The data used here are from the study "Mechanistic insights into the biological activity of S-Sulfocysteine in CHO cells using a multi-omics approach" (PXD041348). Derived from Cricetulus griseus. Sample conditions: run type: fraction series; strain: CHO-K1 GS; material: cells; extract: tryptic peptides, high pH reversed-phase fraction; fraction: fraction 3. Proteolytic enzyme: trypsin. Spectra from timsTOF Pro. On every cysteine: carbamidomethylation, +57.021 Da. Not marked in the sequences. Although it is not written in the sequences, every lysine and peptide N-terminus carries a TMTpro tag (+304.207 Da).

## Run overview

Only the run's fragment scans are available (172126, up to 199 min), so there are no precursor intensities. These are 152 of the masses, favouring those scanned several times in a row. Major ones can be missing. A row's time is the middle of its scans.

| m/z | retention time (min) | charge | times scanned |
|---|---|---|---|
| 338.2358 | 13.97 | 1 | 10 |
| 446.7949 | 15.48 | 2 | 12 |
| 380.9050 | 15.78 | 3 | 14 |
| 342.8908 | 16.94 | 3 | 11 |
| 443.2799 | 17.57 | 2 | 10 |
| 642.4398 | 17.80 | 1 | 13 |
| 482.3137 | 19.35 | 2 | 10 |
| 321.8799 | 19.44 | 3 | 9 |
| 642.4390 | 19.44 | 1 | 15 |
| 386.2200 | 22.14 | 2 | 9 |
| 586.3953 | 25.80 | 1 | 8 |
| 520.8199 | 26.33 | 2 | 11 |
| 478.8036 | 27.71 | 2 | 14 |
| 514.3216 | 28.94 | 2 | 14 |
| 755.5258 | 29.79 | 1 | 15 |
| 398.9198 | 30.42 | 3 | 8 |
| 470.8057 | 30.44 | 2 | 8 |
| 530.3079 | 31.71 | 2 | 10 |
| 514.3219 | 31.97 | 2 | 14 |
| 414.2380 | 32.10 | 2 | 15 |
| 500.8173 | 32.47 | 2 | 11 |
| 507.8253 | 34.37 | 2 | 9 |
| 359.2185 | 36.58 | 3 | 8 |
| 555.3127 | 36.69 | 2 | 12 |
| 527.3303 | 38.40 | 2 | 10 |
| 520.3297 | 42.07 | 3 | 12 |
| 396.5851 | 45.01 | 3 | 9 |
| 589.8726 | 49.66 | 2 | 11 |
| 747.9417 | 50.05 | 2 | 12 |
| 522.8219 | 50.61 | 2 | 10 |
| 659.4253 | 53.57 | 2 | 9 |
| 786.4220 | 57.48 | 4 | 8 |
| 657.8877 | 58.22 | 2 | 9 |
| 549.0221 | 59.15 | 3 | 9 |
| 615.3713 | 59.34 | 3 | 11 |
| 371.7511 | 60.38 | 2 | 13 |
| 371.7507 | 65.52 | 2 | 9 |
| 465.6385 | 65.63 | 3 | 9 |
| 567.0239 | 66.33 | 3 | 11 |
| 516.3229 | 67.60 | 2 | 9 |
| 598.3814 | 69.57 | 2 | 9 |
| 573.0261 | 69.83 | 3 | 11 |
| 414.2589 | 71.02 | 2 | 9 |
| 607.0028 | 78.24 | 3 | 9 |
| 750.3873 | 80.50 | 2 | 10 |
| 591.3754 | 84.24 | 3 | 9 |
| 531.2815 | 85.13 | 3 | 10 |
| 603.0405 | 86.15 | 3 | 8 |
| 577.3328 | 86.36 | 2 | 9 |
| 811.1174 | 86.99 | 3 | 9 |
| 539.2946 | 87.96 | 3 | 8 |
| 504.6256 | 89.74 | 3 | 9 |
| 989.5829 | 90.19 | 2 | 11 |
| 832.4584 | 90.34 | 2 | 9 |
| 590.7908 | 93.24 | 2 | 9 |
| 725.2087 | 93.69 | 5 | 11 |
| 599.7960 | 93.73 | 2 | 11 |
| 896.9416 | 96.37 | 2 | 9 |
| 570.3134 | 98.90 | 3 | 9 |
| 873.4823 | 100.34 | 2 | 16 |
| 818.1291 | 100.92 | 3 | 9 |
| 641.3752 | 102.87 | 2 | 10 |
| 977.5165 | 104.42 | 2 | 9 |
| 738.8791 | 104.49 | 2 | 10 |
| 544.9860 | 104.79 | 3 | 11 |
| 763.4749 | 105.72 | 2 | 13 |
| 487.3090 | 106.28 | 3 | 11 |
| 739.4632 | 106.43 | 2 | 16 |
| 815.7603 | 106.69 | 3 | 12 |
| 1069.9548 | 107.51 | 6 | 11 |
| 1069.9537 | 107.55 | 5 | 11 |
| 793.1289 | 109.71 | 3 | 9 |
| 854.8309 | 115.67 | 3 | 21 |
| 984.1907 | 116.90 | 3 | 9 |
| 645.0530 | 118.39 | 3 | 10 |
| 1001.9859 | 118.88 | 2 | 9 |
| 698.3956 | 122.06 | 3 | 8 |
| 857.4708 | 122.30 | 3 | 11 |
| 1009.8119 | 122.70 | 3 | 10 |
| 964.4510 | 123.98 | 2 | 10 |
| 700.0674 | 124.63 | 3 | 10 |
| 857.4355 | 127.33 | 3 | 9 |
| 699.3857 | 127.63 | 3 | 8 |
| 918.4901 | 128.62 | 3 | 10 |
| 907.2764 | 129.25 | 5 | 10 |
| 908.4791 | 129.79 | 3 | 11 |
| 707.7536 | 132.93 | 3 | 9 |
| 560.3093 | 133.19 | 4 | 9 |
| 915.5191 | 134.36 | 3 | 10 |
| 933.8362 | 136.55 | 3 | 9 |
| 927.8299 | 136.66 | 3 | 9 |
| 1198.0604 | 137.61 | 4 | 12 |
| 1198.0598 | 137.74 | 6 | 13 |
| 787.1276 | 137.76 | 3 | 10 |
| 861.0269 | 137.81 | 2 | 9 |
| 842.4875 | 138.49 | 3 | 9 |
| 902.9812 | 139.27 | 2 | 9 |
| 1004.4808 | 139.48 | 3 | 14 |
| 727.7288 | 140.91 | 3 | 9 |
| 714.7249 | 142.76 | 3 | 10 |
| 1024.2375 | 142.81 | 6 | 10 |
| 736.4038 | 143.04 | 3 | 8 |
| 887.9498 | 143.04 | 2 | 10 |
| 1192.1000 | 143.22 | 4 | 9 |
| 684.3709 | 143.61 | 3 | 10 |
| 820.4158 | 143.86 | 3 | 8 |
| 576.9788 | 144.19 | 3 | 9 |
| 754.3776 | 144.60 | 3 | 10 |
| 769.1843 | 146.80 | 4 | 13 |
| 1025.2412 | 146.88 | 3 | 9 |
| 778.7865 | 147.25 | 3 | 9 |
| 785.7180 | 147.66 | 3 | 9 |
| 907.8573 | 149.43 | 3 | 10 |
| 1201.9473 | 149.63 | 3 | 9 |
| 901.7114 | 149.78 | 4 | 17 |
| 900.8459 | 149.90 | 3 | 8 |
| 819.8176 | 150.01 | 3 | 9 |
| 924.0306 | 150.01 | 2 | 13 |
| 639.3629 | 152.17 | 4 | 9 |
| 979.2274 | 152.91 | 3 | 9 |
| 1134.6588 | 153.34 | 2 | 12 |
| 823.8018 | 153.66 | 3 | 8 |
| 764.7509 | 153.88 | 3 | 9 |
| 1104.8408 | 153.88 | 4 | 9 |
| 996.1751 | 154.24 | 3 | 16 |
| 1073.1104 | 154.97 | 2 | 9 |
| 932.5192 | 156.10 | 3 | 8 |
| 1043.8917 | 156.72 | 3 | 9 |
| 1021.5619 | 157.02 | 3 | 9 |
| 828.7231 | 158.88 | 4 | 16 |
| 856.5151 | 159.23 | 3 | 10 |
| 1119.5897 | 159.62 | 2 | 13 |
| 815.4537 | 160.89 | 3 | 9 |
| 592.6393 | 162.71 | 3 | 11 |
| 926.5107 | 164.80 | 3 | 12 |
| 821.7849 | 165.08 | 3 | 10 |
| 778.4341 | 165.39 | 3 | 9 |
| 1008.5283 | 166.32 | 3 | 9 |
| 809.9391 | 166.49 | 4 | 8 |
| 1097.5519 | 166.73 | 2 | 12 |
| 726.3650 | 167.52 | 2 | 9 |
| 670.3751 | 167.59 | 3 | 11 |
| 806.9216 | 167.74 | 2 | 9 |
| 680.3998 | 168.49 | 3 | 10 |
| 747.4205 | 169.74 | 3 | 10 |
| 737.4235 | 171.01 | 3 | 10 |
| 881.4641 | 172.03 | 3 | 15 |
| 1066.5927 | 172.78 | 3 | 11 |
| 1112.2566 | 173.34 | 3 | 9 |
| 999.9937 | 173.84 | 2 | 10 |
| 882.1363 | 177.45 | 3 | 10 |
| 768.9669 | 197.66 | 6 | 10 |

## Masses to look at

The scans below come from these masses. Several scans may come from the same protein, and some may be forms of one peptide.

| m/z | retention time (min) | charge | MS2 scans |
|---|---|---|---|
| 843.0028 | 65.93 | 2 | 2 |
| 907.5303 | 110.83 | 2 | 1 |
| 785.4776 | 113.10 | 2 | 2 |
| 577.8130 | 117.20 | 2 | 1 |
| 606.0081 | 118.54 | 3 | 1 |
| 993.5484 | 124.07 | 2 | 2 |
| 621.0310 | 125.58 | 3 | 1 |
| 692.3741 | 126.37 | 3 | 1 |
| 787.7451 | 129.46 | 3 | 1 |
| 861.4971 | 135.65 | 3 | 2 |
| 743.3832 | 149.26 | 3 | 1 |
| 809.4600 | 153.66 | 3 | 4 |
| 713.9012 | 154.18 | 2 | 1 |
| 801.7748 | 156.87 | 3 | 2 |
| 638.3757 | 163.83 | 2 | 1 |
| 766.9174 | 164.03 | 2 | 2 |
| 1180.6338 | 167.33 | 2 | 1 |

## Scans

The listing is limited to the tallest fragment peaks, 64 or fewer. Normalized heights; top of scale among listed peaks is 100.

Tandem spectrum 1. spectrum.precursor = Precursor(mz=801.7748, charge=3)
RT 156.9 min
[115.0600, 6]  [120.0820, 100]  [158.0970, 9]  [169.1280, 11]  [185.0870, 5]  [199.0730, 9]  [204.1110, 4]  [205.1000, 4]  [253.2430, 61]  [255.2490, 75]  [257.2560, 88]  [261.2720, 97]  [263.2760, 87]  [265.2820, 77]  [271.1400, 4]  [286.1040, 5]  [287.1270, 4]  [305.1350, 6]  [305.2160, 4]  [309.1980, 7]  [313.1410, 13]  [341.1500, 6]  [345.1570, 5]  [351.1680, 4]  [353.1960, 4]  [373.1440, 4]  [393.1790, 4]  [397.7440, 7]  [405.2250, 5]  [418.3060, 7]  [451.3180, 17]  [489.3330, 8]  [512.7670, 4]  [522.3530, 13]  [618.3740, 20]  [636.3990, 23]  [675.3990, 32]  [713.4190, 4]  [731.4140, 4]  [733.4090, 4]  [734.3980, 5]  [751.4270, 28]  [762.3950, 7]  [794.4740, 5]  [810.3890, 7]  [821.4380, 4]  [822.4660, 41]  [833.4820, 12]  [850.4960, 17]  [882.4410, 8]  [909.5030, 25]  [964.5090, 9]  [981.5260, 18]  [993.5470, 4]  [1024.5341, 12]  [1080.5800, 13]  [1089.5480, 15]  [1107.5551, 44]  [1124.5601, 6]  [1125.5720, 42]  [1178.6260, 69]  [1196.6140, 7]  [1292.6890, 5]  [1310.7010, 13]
Suggested sequence: IAEGFSDTALIMVDNAK
Confidence: very high
From: MPN domain-containing protein (A0A8C2MY42)
Ions assigned: 120.0820 immonium F; 305.2160 cleaved tag; 418.3060 b1; 451.3180 y1; 489.3330 b2; 522.3530 y2; 618.3740 b3; 636.3990 y3; 675.3990 b4; 733.4090 y4-H2O; 734.3980 y4-NH3; 751.4270 y4; 794.4740 a5; 822.4660 b5; 833.4820 y5-NH3; 850.4960 y5; 909.5030 b6; 964.5090 y6-NH3; 981.5260 y6; 1024.5341 b7; 1107.5551 b8-H2O; 1125.5720 b8; 1196.6140 b9

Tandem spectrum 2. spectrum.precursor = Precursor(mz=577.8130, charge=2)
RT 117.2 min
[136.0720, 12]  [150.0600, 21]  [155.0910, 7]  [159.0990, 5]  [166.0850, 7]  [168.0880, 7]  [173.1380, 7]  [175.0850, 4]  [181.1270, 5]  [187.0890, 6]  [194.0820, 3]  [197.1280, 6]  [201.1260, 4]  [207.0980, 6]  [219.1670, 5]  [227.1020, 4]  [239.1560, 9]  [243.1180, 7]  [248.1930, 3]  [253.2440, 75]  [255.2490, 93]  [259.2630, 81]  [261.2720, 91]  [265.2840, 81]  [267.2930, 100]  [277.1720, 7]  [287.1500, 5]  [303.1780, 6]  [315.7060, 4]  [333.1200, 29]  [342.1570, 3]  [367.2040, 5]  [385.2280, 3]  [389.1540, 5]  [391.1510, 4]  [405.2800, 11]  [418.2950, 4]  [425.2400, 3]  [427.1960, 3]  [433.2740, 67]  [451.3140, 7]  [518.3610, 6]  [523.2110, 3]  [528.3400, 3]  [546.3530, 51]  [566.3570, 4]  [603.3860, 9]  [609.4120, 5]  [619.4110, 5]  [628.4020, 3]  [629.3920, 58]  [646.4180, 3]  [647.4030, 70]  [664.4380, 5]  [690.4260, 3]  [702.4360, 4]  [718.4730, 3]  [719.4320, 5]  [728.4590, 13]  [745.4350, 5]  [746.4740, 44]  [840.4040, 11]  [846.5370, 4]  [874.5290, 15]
Suggested sequence: QLTVQMM
Confidence: very high
From: Nucleosome assembly protein 1-like 1 isoform 1 (H671_1g2981, A0A061IHW7)
Ions assigned: 150.0600 y1; 405.2800 a1; 433.2740 b1; 518.3610 a2; 528.3400 b2-H2O; 546.3530 b2; 619.4110 a3; 629.3920 b3-H2O; 647.4030 b3; 718.4730 a4; 728.4590 b4-H2O; 746.4740 b4; 846.5370 a5; 874.5290 b5

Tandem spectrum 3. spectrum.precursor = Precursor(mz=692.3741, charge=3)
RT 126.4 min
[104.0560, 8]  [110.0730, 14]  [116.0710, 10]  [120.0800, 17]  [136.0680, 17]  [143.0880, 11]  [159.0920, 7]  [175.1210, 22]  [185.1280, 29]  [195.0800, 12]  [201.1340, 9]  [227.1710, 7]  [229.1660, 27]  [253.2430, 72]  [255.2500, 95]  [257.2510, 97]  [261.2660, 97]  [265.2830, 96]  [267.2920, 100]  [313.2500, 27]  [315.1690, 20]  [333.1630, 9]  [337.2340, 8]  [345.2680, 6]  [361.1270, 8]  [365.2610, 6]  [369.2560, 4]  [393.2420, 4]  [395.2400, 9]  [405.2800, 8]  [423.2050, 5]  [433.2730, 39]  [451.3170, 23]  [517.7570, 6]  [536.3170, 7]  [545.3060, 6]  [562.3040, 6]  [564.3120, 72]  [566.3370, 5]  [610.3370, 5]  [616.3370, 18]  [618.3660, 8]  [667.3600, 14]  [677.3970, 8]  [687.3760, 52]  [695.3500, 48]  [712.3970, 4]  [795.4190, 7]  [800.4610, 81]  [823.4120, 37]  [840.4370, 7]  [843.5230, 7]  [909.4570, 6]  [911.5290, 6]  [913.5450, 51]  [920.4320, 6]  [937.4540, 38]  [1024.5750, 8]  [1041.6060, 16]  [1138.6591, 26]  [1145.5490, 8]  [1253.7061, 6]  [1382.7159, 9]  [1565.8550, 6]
Suggested sequence: QMMQNPQILAALQER
Confidence: very high
From: Nucleosome assembly protein 1-like 1 isoform 1 (H671_1g2981, A0A061IHW7)
Ions assigned: 175.1210 y1; 405.2800 a1; 433.2730 b1; 536.3170 a2; 545.3060 y4; 564.3120 b2; 616.3370 y5; 667.3600 a3; 687.3760 y6; 695.3500 b3; 795.4190 a4; 800.4610 y7; 823.4120 b4; 909.4570 a5; 913.5450 y8; 920.4320 b5-NH3; 937.4540 b5; 1024.5750 y9-NH3; 1041.6060 y9; 1138.6591 y10; 1145.5490 b7-NH3

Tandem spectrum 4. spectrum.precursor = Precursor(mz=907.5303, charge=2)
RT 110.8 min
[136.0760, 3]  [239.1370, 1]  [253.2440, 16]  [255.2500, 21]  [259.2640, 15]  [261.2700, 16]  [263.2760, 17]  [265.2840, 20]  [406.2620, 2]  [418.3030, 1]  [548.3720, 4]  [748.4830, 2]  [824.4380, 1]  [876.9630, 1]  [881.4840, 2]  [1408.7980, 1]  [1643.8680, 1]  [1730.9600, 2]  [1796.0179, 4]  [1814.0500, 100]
Suggested sequence: TPTGYIESLPK
Confidence: high
From: Nucleosome assembly protein 1-like 1 isoform 1 (H671_1g2981, A0A061IHW7)
Ions assigned: 136.0760 immonium Y; 406.2620 b1; 548.3720 y2; 748.4830 y4; 824.4380 b5; 1408.7980 y10; 1814.0500 precursor

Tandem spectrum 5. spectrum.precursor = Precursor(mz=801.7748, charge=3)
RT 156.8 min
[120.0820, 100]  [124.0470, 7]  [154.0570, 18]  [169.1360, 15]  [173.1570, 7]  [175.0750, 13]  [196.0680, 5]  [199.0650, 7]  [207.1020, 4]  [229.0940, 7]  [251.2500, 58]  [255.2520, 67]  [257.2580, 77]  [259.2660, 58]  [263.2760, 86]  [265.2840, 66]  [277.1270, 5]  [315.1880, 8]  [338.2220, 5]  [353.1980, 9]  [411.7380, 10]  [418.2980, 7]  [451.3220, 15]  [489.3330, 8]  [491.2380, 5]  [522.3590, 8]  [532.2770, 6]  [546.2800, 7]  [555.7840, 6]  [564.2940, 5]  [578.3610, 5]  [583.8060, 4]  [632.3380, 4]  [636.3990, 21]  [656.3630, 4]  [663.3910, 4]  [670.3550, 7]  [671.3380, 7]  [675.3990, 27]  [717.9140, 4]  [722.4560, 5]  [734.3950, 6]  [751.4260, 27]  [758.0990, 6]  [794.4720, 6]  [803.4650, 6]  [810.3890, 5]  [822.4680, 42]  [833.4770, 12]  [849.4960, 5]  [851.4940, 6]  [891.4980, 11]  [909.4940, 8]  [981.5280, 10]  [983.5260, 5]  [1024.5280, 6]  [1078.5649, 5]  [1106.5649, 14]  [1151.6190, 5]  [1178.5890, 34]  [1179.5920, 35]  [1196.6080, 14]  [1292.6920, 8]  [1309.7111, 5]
Same precursor as scan 1 and at about the same time. Shared peaks include scan 1's b6, b7, b9, y1, y2, y3, y4 and y6.
Suggested sequence: IAEGFSDTALIMVDNAK
Confidence: very high
From: MPN domain-containing protein (A0A8C2MY42)
Ions assigned: 120.0820 immonium F; 418.2980 b1; 451.3220 y1; 489.3330 b2; 522.3590 y2; 636.3990 y3; 675.3990 b4; 734.3950 y4-NH3; 751.4260 y4; 794.4720 a5; 822.4680 b5; 833.4770 y5-NH3; 891.4980 b6-H2O; 909.4940 b6; 981.5280 y6; 1024.5280 b7; 1178.5890 b9-H2O; 1179.5920 b9-H2O isotope; 1196.6080 b9; 1309.7111 b10

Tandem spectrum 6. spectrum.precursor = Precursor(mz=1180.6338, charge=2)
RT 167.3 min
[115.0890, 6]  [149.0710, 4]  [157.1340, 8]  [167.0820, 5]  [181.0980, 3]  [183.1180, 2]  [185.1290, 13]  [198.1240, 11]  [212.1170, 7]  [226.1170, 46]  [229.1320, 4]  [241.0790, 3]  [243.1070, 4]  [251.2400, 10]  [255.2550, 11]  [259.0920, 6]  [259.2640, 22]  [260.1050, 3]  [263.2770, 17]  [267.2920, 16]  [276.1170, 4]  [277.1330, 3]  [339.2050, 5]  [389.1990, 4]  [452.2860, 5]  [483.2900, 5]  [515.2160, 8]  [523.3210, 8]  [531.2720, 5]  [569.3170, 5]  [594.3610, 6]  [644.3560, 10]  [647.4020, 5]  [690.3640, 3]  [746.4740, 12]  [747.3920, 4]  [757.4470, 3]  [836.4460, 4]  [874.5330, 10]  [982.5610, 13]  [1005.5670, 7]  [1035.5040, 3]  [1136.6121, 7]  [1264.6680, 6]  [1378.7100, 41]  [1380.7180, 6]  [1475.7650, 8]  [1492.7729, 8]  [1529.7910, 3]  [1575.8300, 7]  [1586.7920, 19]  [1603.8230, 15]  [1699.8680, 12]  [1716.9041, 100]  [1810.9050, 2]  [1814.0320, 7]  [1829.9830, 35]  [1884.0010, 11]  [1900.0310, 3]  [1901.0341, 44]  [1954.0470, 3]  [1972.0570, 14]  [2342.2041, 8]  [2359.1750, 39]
Against scan 2, the neutral mass is about 1205.64 Da heavier. Shared peaks include scan 2's b3, b4 and b5.
Suggested sequence: QLTVQMMQNPQILAALQE
Confidence: very high
From: Nucleosome assembly protein 1-like 1 isoform 1 (H671_1g2981, A0A061IHW7)
Ions assigned: 157.1340 internal LA-CO; 185.1290 internal LA; 198.1240 internal PQ-CO; 226.1170 internal PQ; 243.1070 internal QN; 259.0920 y2-NH3; 260.1050 internal QM; 276.1170 y2; 389.1990 y3; 452.2860 internal PQIL; 523.3210 internal PQILA; 531.2720 y5; 594.3610 internal PQILAA; 644.3560 y6; 647.4020 b3; 746.4740 b4; 757.4470 y7; 874.5330 b5; 982.5610 y9; 1005.5670 b6; 1136.6121 b7; 1264.6680 b8; 1378.7100 b9; 1475.7650 b10; 1575.8300 a11; 1586.7920 b11-NH3; 1603.8230 b11; 1699.8680 b12-NH3; 1716.9041 b12; 1829.9830 b13; 1884.0010 b14-NH3; 1901.0341 b14; 1954.0470 b15-H2O; 1972.0570 b15

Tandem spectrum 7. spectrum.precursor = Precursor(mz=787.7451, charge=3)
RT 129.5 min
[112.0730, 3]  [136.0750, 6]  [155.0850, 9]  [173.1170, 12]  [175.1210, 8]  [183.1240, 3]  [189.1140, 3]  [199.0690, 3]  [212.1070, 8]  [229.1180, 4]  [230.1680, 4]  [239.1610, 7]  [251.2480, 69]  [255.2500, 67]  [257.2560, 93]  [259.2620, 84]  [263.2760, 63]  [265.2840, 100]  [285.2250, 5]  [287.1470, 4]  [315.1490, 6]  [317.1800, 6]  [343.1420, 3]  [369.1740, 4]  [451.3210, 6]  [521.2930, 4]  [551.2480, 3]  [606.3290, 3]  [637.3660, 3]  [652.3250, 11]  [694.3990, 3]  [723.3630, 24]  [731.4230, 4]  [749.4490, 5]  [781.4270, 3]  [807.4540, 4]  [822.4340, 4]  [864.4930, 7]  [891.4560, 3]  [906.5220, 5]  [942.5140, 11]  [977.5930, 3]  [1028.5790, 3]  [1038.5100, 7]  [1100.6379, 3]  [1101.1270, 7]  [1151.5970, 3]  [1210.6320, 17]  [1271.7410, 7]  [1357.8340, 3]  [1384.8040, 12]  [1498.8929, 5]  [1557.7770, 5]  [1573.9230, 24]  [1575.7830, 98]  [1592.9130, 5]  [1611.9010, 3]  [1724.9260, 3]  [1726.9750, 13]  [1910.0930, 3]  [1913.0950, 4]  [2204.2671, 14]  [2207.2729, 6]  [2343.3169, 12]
Suggested sequence: SEMAVSELPGNPNAVWTVR
Confidence: high
From: Splicing factor 3B subunit 3 (Sf3b3, G3HAF4)
Ions assigned: 175.1210 y1; 521.2930 b2; 652.3250 b3; 723.3630 b4; 731.4230 y6; 822.4340 b5; 891.4560 b6-H2O; 942.5140 y8; 1038.5100 b7; 1151.5970 b8; 1210.6320 y11

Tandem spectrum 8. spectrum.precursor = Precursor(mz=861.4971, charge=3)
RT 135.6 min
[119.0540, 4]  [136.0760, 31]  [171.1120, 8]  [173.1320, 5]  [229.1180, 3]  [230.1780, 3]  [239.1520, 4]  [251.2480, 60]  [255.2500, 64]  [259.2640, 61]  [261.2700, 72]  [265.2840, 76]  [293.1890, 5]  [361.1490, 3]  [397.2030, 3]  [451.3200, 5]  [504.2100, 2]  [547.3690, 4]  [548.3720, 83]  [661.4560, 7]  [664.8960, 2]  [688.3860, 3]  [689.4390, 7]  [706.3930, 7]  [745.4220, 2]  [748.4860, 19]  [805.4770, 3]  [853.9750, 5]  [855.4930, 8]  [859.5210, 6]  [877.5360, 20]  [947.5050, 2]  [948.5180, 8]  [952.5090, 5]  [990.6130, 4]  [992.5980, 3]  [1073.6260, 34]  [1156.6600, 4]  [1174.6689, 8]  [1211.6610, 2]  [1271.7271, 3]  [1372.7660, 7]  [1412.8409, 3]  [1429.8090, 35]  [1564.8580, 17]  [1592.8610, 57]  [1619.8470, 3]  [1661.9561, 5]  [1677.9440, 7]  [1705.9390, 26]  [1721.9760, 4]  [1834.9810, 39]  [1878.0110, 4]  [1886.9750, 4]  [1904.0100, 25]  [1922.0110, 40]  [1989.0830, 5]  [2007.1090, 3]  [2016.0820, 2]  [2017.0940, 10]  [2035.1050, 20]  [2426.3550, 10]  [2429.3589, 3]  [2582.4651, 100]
Compared with scan 4, this peptide measures about 768.42 Da heavier. Recurring here: that scan's y2 and y4. Moved by the same mass: scan 4's b1 to 1174.6689 (b8 here), b5 to 1592.8610 (b12 here).
Suggested sequence: RLDGLVDTPTGYIESLPK
Confidence: very high
From: Nucleosome assembly protein 1-like 1 isoform 1 (H671_1g2981, A0A061IHW7)
Ions assigned: 136.0760 immonium Y; 171.1120 internal GL; 229.1180 internal LD; 451.3200 y1; 548.3720 y2; 661.4560 y3; 706.3930 b11-H2O 2+; 748.4860 y4; 855.4930 precursor-H2O 3+; 859.5210 b5; 877.5360 y5; 952.5090 b15-H2O 2+; 990.6130 y6; 1073.6260 b7; 1156.6600 b8-H2O; 1174.6689 b8; 1271.7271 b9; 1372.7660 b10; 1429.8090 b11; 1564.8580 a12; 1592.8610 b12; 1677.9440 a13; 1705.9390 b13; 1834.9810 b14; 1904.0100 b15-H2O; 1922.0110 b15; 2007.1090 a16; 2017.0940 b16-H2O; 2035.1050 b16; 2582.4651 precursor

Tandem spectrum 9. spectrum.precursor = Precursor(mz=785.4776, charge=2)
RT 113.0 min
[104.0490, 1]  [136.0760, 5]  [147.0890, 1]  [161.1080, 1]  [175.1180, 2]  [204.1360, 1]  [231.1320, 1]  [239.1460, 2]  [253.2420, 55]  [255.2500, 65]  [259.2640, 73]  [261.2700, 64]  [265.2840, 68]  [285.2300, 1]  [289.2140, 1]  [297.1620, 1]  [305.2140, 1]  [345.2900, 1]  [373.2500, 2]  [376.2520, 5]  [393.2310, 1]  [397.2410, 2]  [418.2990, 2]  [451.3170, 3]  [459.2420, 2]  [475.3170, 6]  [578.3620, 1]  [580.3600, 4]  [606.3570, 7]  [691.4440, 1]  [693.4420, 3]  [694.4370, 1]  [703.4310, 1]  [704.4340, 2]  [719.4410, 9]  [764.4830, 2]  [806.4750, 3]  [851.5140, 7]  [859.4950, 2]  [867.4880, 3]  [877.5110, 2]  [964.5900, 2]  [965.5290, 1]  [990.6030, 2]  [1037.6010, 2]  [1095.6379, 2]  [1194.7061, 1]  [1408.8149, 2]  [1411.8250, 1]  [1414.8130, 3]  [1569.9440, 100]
Suggested sequence: AVMISAIEK
Confidence: high
From: Splicing factor 3B subunit 3 (Sf3b3, G3HAF4)
Ions assigned: 305.2140 cleaved tag; 376.2520 b1; 451.3170 y1; 475.3170 b2; 578.3620 a3; 580.3600 y2; 606.3570 b3; 691.4440 a4; 693.4420 y3; 719.4410 b4; 764.4830 y4; 806.4750 b5; 851.5140 y5; 859.4950 b6-H2O; 877.5110 b6; 964.5900 y6; 990.6030 b7; 1095.6379 y7; 1194.7061 y8; 1569.9440 precursor

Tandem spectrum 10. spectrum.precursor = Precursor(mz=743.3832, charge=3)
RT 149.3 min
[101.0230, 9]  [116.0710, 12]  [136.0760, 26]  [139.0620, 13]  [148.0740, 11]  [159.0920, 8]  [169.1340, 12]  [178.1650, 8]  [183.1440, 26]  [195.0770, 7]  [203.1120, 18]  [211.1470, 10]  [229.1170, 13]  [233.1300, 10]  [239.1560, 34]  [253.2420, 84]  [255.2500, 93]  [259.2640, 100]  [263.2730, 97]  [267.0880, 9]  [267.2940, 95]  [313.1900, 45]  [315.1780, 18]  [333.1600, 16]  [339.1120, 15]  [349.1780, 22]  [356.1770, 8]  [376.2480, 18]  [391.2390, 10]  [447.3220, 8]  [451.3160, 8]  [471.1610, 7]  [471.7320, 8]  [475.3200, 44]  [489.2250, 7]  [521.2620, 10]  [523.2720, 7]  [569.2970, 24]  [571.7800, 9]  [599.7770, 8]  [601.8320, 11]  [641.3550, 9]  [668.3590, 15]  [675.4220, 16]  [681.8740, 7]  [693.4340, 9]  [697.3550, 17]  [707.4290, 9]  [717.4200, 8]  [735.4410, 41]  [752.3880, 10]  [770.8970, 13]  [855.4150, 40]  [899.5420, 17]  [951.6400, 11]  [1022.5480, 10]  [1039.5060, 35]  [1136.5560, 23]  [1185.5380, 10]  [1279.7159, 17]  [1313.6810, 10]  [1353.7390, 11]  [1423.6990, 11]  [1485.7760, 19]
Suggested sequence: AVPYLDEPPSPLCFYR
Confidence: high
From: Bifunctional peptidase and (3S)-lysyl hydroxylase JMJD7 (Jmjd7, G3H0Z2)
Ions assigned: 136.0760 immonium Y; 376.2480 b1; 447.3220 a2; 471.7320 y7 2+; 475.3200 b2; 717.4200 b4-H2O; 735.4410 b4; 855.4150 y6; 1039.5060 y8; 1136.5560 y9

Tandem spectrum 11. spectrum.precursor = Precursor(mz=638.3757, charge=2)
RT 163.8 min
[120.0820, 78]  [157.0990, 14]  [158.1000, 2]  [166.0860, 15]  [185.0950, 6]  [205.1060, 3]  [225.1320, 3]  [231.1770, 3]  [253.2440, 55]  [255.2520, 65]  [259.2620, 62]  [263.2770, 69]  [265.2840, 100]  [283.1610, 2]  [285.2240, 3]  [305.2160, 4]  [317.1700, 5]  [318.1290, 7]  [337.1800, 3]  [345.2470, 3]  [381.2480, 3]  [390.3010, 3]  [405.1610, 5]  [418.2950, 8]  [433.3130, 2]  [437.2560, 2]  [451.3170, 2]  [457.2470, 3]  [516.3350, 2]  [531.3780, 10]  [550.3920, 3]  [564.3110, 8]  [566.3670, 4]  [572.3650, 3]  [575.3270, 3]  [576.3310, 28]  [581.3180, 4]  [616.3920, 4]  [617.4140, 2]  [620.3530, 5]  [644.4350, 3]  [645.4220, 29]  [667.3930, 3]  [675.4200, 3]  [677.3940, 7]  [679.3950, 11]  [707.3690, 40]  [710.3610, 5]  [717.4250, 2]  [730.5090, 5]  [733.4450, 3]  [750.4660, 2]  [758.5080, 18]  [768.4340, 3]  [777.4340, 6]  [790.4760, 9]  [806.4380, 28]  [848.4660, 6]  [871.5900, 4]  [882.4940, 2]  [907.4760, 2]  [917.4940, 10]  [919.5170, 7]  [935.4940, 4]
Suggested sequence: ILNLLSPSD
Confidence: low
From: General transcription factor 3C polypeptide 3 (Gtf3c3, G3IKV5), if the peptide is right
Ions assigned: 318.1290 y3; 390.3010 a1; 405.1610 y4; 418.2950 b1; 531.3780 b2; 645.4220 b3; 730.5090 a4; 758.5080 b4; 871.5900 b5

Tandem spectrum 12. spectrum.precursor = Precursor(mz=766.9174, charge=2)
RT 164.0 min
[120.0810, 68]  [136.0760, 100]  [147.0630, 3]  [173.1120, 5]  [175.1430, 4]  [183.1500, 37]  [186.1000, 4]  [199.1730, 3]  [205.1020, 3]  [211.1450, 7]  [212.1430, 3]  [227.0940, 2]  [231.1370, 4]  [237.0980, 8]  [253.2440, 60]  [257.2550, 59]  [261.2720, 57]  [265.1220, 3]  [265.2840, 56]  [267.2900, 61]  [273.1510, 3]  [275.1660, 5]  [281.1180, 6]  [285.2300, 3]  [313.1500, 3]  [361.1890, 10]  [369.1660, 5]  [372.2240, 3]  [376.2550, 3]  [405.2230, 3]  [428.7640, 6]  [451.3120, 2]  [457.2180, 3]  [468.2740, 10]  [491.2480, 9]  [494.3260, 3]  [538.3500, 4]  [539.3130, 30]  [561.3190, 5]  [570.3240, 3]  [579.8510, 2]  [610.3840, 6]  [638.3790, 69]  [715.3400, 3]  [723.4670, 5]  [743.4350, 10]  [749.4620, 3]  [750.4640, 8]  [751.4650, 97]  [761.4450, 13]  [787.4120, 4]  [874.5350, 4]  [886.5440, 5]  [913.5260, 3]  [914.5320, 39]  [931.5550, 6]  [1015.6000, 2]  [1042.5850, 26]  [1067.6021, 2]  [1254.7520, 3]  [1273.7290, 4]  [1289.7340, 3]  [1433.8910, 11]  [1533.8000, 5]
Suggested sequence: YAVLYQPLFD
Confidence: very high
From: Nucleosome assembly protein 1-like 1 isoform 1 (H671_1g2981, A0A061IHW7)
Ions assigned: 120.0810 immonium F; 136.0760 immonium Y; 183.1500 internal PL-CO; 211.1450 internal PL; 468.2740 b1; 491.2480 y4; 539.3130 b2; 610.3840 a3; 638.3790 b3; 723.4670 a4; 751.4650 b4; 914.5320 b5; 1042.5850 b6

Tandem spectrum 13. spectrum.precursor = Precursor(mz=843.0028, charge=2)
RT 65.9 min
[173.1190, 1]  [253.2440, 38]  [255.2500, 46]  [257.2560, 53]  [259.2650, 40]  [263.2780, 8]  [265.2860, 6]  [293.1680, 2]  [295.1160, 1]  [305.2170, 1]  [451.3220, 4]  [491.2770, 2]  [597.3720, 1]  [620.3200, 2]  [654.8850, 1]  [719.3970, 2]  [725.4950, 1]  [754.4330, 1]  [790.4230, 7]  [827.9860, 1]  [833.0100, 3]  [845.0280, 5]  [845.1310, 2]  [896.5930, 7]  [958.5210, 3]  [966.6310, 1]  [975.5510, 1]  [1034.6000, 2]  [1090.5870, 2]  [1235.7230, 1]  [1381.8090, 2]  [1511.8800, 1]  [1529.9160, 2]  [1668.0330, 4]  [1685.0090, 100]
Suggested sequence: no peptide assigned

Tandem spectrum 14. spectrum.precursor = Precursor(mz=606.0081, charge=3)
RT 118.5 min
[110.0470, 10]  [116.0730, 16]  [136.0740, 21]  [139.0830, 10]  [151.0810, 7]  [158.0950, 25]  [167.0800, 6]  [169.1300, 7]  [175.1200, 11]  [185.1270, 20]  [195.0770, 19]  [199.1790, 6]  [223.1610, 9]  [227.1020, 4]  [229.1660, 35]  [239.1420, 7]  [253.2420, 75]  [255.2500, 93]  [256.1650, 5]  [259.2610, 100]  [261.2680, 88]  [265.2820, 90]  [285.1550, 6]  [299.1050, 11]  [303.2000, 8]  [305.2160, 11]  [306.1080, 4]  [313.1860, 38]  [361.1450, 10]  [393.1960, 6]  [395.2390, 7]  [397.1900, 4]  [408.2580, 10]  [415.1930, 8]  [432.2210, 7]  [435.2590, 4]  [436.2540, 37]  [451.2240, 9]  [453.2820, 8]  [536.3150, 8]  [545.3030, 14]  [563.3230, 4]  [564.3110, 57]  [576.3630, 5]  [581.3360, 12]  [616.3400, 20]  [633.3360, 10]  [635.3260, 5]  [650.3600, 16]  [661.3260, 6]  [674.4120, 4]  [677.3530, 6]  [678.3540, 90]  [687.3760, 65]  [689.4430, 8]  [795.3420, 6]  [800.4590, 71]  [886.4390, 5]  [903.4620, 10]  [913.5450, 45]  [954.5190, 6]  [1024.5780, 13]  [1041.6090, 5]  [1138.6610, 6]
Relative to scan 3, this peptide measures about 259.10 Da lighter. Shared peaks include that scan's y1, y4, y5, y6, y7, y8, y9 and y10. Shifted by that mass: that scan's b3 to 436.2540 (b1 here), b4 to 564.3110 (b2 here), b5 to 678.3540 (b3 here).
Suggested sequence: MQNPQILAALQER
Confidence: very high
From: Nucleosome assembly protein 1-like 1 isoform 1 (H671_1g2981, A0A061IHW7)
Ions assigned: 158.0950 y1-NH3; 175.1200 y1; 256.1650 internal LAA; 305.2160 cleaved tag; 313.1860 internal ALQ; 408.2580 a1; 415.1930 y3-NH3; 432.2210 y3; 436.2540 b1; 536.3150 a2; 545.3030 y4; 564.3110 b2; 616.3400 y5; 650.3600 a3; 661.3260 b3-NH3; 678.3540 b3; 687.3760 y6; 800.4590 y7; 886.4390 b5-NH3; 903.4620 b5; 913.5450 y8; 1024.5780 y9-NH3; 1041.6090 y9; 1138.6610 y10

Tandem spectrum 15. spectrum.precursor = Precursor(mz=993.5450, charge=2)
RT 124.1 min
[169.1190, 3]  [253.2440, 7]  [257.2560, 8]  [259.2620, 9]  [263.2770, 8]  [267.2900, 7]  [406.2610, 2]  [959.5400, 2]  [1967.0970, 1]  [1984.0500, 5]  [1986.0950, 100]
Suggested sequence: TPVEEVPAAIAPFQGR
Confidence: low
From: Splicing factor 3B subunit 3 (Sf3b3, G3HAF4), if the peptide is right
Ions assigned: 406.2610 b1; 959.5400 b6; 1986.0950 precursor

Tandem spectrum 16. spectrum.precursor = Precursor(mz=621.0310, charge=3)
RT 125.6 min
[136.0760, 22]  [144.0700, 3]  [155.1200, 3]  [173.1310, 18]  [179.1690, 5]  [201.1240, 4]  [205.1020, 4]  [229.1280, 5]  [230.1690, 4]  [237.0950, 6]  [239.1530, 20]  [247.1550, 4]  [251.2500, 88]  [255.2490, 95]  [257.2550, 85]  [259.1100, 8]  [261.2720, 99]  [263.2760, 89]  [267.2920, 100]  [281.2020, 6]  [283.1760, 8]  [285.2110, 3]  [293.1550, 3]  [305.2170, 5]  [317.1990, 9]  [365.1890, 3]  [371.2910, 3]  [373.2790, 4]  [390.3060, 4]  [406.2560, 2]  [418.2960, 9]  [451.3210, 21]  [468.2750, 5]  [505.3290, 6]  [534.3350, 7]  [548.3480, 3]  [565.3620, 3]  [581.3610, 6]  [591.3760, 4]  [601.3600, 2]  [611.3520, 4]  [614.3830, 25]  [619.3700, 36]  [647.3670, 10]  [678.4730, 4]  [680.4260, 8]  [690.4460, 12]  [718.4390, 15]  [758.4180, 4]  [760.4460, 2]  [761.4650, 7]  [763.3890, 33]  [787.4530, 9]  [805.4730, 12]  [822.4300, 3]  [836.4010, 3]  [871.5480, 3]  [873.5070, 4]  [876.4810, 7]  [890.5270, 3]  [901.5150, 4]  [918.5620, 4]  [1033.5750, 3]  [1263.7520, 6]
Suggested sequence: LSNVSLDTIYK
Confidence: very high
From: Coiled-coil domain-containing protein 90B, mitochondrial isoform X1 (Ccdc90b, A0A9J7FM56)
Ions assigned: 136.0760 immonium Y; 390.3060 a1; 418.2960 b1; 451.3210 y1; 505.3290 b2; 591.3760 a3; 601.3600 b3-H2O; 614.3830 y2; 619.3700 b3; 690.4460 a4; 718.4390 b4; 787.4530 b5-H2O; 805.4730 b5; 901.5150 b6-NH3; 918.5620 b6; 1033.5750 b7

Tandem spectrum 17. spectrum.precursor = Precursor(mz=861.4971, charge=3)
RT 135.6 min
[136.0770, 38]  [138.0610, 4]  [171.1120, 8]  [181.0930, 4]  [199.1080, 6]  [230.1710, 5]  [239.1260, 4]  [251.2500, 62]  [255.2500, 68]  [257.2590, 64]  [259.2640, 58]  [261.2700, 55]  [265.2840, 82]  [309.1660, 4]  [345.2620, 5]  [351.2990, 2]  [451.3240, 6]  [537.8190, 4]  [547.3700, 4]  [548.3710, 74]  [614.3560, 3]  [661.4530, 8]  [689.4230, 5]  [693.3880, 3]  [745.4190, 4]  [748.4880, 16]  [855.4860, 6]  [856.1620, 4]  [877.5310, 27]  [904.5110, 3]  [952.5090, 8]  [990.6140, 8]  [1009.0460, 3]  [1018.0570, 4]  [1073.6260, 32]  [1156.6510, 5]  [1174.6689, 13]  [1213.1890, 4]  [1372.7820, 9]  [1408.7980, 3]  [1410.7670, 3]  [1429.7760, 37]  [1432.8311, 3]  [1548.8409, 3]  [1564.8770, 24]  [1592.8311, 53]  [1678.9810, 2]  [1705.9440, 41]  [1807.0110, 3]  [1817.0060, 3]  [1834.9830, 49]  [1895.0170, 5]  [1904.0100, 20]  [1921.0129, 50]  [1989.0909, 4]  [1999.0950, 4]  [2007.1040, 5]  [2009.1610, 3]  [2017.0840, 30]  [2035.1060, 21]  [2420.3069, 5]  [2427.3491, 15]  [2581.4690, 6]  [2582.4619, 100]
The same precursor as scan 8 and at about the same time. Recurring here: that scan's b14, b16, y1, y2, y3, y4, y5 and y6.
Suggested sequence: RLDGLVDTPTGYIESLPK
Confidence: very high
From: Nucleosome assembly protein 1-like 1 isoform 1 (H671_1g2981, A0A061IHW7)
Ions assigned: 136.0770 immonium Y; 171.1120 internal GL; 199.1080 internal TP; 451.3240 y1; 548.3710 y2; 661.4530 y3; 689.4230 b3; 748.4880 y4; 855.4860 precursor-H2O 3+; 877.5310 y5; 952.5090 b15-H2O 2+; 990.6140 y6; 1009.0460 b16-H2O 2+; 1018.0570 b16 2+; 1073.6260 b7; 1156.6510 b8-H2O; 1174.6689 b8; 1372.7820 b10; 1408.7980 y10; 1429.7760 b11; 1592.8311 b12; 1705.9440 b13; 1817.0060 b14-H2O; 1834.9830 b14; 1904.0100 b15-H2O; 2007.1040 a16; 2017.0840 b16-H2O; 2035.1060 b16; 2582.4619 precursor

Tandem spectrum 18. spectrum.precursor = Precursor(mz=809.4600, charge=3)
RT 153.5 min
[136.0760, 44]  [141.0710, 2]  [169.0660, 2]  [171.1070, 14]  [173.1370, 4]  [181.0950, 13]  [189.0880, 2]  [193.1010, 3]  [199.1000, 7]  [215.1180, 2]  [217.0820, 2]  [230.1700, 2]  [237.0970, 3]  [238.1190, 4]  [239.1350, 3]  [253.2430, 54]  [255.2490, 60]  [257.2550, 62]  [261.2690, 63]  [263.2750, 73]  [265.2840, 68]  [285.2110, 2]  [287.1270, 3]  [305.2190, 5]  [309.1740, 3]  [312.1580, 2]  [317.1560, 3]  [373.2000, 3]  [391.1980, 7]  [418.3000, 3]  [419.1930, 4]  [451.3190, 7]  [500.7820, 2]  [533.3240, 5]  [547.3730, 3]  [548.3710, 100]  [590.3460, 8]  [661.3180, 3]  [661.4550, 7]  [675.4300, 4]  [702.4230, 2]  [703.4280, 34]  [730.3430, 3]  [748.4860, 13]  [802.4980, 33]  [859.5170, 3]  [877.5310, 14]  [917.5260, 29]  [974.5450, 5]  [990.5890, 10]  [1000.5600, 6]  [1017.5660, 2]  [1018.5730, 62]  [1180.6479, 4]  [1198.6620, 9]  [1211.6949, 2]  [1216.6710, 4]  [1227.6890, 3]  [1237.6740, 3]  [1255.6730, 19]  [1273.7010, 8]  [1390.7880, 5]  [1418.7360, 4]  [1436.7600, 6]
Against scan 8, this peptide measures about 156.11 Da lighter. Recurring here: that scan's y1, y2, y3, y4 and y5. Shifted by that mass: scan 8's b7 to 917.5260 (b6 here), b8 to 1018.5730 (b7 here), b10 to 1216.6710 (b9 here), b11 to 1273.7010 (b10 here), b12 to 1436.7600 (b11 here).
Suggested sequence: LDGLVDTPTGYIESLPK
Confidence: very high
From: Nucleosome assembly protein 1-like 1 isoform 1 (H671_1g2981, A0A061IHW7)
Ions assigned: 136.0760 immonium Y; 189.0880 internal DT-CO; 217.0820 internal DT; 418.3000 b1; 419.1930 internal PTGY; 451.3190 y1; 533.3240 b2; 548.3710 y2; 590.3460 b3; 661.3180 internal PTGYIE; 661.4550 y3; 675.4300 a4; 703.4280 b4; 748.4860 y4; 802.4980 b5; 859.5170 y5-H2O; 877.5310 y5; 917.5260 b6; 1000.5600 b7-H2O; 1018.5730 b7; 1198.6620 b9-H2O; 1216.6710 b9; 1255.6730 b10-H2O; 1273.7010 b10; 1390.7880 y10-H2O; 1418.7360 b11-H2O; 1436.7600 b11

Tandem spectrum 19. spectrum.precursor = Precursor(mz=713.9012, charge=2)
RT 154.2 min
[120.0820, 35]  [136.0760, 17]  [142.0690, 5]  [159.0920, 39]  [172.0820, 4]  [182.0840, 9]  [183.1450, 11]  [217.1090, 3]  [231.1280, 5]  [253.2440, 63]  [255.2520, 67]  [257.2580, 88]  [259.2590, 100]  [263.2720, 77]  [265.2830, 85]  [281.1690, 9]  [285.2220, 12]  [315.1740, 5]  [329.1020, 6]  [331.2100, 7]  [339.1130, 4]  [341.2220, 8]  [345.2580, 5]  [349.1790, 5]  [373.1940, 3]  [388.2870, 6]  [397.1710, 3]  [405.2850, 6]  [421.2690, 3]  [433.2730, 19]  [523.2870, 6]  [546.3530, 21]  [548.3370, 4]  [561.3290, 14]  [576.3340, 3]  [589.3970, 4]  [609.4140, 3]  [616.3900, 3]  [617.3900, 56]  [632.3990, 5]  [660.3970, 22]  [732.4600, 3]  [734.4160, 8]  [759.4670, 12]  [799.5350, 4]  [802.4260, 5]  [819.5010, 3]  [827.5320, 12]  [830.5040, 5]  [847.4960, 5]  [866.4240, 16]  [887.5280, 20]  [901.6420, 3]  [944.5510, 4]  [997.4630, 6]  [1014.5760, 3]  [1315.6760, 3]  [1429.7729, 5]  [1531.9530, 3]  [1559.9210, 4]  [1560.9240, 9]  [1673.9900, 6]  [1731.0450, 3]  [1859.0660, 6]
Suggested sequence: no confident match

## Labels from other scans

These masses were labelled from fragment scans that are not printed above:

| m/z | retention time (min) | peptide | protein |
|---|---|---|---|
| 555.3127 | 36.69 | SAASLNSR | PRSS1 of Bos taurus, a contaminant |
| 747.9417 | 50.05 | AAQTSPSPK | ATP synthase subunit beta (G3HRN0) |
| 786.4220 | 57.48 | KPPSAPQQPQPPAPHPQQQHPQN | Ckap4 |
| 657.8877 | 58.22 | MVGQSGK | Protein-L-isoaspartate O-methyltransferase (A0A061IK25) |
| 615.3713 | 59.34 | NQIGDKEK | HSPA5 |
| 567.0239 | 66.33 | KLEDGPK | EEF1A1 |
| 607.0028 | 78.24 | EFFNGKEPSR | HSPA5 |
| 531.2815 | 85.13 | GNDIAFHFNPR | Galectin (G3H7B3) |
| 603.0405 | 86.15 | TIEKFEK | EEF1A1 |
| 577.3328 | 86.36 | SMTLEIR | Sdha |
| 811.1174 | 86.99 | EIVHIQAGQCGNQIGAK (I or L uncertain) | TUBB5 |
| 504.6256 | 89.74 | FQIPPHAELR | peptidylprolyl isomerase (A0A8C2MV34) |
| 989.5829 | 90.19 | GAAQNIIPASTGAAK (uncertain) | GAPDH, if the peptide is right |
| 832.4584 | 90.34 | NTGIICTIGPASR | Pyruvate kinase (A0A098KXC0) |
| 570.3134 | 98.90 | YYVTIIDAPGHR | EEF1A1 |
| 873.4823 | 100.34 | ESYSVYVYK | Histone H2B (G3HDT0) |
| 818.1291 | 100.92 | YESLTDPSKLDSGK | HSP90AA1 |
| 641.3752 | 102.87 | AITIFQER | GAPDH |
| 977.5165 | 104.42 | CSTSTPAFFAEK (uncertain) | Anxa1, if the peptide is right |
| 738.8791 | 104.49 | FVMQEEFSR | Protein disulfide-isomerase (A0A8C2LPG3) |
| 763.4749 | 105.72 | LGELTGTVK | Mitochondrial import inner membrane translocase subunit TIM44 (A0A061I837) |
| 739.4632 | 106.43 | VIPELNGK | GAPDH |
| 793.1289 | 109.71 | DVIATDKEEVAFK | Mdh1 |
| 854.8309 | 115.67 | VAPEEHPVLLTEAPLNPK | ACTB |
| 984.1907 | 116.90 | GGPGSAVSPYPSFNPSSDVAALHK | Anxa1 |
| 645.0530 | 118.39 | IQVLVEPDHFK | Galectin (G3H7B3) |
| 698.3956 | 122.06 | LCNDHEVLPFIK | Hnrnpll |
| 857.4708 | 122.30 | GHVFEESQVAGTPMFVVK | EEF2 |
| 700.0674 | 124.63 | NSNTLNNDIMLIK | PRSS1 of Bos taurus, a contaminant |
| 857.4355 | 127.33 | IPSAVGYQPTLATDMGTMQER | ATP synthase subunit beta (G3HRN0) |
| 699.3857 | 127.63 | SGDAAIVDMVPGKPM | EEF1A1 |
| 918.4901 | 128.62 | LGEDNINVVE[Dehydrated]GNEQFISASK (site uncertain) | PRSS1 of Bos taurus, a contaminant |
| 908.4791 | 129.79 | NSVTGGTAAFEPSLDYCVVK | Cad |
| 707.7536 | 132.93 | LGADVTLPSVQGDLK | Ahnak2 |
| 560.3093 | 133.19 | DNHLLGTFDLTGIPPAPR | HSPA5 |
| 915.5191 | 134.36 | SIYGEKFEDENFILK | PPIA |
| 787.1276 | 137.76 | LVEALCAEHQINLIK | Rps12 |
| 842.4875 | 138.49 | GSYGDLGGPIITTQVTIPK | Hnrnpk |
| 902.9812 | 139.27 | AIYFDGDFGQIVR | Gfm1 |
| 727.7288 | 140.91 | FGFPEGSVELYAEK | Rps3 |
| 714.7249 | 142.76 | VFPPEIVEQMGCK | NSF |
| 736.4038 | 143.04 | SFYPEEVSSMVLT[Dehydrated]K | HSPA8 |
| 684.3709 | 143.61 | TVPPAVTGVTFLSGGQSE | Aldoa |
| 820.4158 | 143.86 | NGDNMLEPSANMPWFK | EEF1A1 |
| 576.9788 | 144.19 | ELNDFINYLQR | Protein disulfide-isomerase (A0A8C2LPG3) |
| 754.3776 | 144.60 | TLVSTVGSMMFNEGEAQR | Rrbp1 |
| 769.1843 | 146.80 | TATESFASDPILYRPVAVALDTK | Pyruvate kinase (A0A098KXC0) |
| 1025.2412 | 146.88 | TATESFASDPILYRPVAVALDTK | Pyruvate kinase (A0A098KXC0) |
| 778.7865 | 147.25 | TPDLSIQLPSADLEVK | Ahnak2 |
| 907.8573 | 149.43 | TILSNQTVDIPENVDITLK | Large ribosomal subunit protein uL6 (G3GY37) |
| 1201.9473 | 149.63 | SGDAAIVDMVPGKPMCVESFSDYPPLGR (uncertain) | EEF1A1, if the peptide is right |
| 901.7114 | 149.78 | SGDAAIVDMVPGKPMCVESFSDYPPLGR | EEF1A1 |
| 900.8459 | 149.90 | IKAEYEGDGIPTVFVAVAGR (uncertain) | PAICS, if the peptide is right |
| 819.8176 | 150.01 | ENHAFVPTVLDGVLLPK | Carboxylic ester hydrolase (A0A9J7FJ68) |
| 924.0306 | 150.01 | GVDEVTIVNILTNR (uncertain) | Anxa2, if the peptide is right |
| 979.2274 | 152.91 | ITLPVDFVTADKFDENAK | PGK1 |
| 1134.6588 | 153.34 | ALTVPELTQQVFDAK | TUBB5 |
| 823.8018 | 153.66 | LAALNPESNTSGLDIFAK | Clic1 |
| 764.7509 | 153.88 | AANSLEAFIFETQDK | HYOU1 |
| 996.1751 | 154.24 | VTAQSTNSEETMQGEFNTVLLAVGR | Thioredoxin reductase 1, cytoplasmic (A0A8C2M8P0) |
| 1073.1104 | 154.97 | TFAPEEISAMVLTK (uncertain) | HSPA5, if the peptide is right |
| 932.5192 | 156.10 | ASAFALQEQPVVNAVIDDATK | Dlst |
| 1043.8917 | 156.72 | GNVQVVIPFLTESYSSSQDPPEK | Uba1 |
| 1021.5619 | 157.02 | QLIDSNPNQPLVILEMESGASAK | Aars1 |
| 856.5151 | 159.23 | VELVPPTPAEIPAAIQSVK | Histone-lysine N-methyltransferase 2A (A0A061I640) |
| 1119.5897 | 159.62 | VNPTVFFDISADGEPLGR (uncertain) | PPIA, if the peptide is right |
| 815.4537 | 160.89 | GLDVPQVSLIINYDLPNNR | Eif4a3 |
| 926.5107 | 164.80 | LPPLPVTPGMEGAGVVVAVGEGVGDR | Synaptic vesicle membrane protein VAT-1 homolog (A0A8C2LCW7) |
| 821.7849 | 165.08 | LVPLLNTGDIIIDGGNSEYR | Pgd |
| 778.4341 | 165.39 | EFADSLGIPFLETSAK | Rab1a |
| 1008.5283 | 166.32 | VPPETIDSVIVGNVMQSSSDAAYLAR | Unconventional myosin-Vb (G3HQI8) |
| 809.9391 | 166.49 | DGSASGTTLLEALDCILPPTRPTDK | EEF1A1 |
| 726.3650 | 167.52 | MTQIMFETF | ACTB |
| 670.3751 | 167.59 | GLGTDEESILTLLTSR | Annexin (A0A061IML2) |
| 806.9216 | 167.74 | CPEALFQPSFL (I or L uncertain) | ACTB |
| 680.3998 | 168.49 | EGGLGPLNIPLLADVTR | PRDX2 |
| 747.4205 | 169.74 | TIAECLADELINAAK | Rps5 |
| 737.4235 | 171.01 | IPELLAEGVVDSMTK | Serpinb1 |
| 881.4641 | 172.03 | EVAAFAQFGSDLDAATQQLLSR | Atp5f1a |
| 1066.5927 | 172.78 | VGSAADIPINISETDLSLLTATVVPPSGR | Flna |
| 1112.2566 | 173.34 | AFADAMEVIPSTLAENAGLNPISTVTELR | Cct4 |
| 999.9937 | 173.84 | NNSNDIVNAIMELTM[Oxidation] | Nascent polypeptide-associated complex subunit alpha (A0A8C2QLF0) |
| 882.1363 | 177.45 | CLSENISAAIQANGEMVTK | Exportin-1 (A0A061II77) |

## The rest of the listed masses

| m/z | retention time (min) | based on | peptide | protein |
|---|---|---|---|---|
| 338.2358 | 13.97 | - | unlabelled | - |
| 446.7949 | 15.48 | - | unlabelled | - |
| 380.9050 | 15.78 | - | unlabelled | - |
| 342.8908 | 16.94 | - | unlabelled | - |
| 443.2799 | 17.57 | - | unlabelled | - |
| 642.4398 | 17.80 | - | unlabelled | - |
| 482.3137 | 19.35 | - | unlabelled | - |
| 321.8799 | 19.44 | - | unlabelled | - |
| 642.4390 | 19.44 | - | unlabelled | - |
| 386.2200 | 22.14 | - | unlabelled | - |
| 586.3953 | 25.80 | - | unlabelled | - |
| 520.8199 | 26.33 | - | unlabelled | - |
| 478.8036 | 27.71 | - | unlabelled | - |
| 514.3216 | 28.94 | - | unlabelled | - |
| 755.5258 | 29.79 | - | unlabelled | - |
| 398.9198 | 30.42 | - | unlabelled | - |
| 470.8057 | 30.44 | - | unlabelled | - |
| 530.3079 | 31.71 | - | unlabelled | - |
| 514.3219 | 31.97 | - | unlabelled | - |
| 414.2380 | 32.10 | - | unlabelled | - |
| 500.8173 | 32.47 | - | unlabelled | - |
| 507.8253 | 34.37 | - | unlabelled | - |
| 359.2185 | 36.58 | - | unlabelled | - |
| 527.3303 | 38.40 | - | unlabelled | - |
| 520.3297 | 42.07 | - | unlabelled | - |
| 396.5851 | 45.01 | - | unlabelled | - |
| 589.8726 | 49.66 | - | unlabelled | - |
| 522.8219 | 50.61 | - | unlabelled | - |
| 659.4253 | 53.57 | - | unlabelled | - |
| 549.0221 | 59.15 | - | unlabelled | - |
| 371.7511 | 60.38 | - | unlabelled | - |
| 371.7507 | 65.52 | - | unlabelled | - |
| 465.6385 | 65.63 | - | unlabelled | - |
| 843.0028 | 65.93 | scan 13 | unlabelled | - |
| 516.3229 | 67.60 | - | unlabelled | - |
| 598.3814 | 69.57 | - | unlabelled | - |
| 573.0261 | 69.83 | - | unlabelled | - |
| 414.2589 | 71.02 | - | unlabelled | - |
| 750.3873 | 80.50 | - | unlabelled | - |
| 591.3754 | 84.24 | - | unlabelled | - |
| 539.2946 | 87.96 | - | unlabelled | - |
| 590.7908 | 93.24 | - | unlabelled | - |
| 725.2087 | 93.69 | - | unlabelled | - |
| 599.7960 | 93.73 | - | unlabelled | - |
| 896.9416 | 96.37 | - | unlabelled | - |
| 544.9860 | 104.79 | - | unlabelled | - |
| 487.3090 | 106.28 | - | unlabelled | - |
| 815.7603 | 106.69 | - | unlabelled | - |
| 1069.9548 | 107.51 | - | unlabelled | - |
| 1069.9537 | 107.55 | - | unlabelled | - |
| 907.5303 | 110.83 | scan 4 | TPTGYIESLPK | Nucleosome assembly protein 1-like 1 isoform 1 (A0A061IHW7) |
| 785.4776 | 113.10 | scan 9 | AVMISAIEK | Sf3b3 |
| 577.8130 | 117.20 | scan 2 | QLTVQMM | Nucleosome assembly protein 1-like 1 isoform 1 (A0A061IHW7) |
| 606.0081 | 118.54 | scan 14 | MQNPQILAALQER | Nucleosome assembly protein 1-like 1 isoform 1 (A0A061IHW7) |
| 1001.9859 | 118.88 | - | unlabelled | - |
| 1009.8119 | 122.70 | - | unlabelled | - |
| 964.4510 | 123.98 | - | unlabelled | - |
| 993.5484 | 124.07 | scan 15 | TPVEEVPAAIAPFQGR (uncertain) | Sf3b3, if the peptide is right |
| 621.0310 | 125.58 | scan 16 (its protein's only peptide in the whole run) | LSNVSLDTIYK | Ccdc90b (rests on one peptide) |
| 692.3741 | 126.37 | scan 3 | QMMQNPQILAALQER | Nucleosome assembly protein 1-like 1 isoform 1 (A0A061IHW7) |
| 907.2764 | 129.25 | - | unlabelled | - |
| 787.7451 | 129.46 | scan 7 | SEMAVSELPGNPNAVWTVR | Sf3b3 |
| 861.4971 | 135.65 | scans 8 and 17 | RLDGLVDTPTGYIESLPK | Nucleosome assembly protein 1-like 1 isoform 1 (A0A061IHW7) |
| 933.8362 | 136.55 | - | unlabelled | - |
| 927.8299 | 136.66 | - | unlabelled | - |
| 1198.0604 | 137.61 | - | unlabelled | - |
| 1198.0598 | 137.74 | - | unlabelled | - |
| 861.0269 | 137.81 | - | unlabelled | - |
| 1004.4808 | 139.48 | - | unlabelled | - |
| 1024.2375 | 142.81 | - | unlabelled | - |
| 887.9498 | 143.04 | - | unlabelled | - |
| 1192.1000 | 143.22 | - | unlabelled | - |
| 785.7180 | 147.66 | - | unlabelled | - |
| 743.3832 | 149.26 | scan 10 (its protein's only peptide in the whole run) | AVPYLDEPPSPLCFYR | Jmjd7 (rests on one peptide) |
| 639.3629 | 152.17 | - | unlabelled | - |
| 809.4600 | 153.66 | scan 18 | LDGLVDTPTGYIESLPK | Nucleosome assembly protein 1-like 1 isoform 1 (A0A061IHW7) |
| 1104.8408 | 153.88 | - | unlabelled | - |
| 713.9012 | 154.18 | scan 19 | unlabelled | - |
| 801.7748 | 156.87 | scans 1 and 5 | IAEGFSDTALIMVDNAK | MPN domain-containing protein (A0A8C2MY42) |
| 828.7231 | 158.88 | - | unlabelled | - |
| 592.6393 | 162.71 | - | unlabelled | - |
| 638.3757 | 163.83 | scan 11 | ILNLLSPSD (uncertain) | Gtf3c3, if the peptide is right |
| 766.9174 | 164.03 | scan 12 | YAVLYQPLFD | Nucleosome assembly protein 1-like 1 isoform 1 (A0A061IHW7) |
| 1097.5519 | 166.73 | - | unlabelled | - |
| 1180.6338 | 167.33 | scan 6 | QLTVQMMQNPQILAALQE | Nucleosome assembly protein 1-like 1 isoform 1 (A0A061IHW7) |
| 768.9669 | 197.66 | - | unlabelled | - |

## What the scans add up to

- Scans 2, 3, 4, 6, 8, 12, 14, 17 and 18: 8 peptides of Nucleosome assembly protein 1-like 1 isoform 1 (H671_1g2981, A0A061IHW7). These scans cover residues 78-113 and 147-156 of its 569 residues.
- Scans 7 and 9: 2 peptides of Splicing factor 3B subunit 3 (Sf3b3, G3HAF4). These scans cover residues 129-137 and 445-463 of its 1217 residues. Scan 15 may belong here too.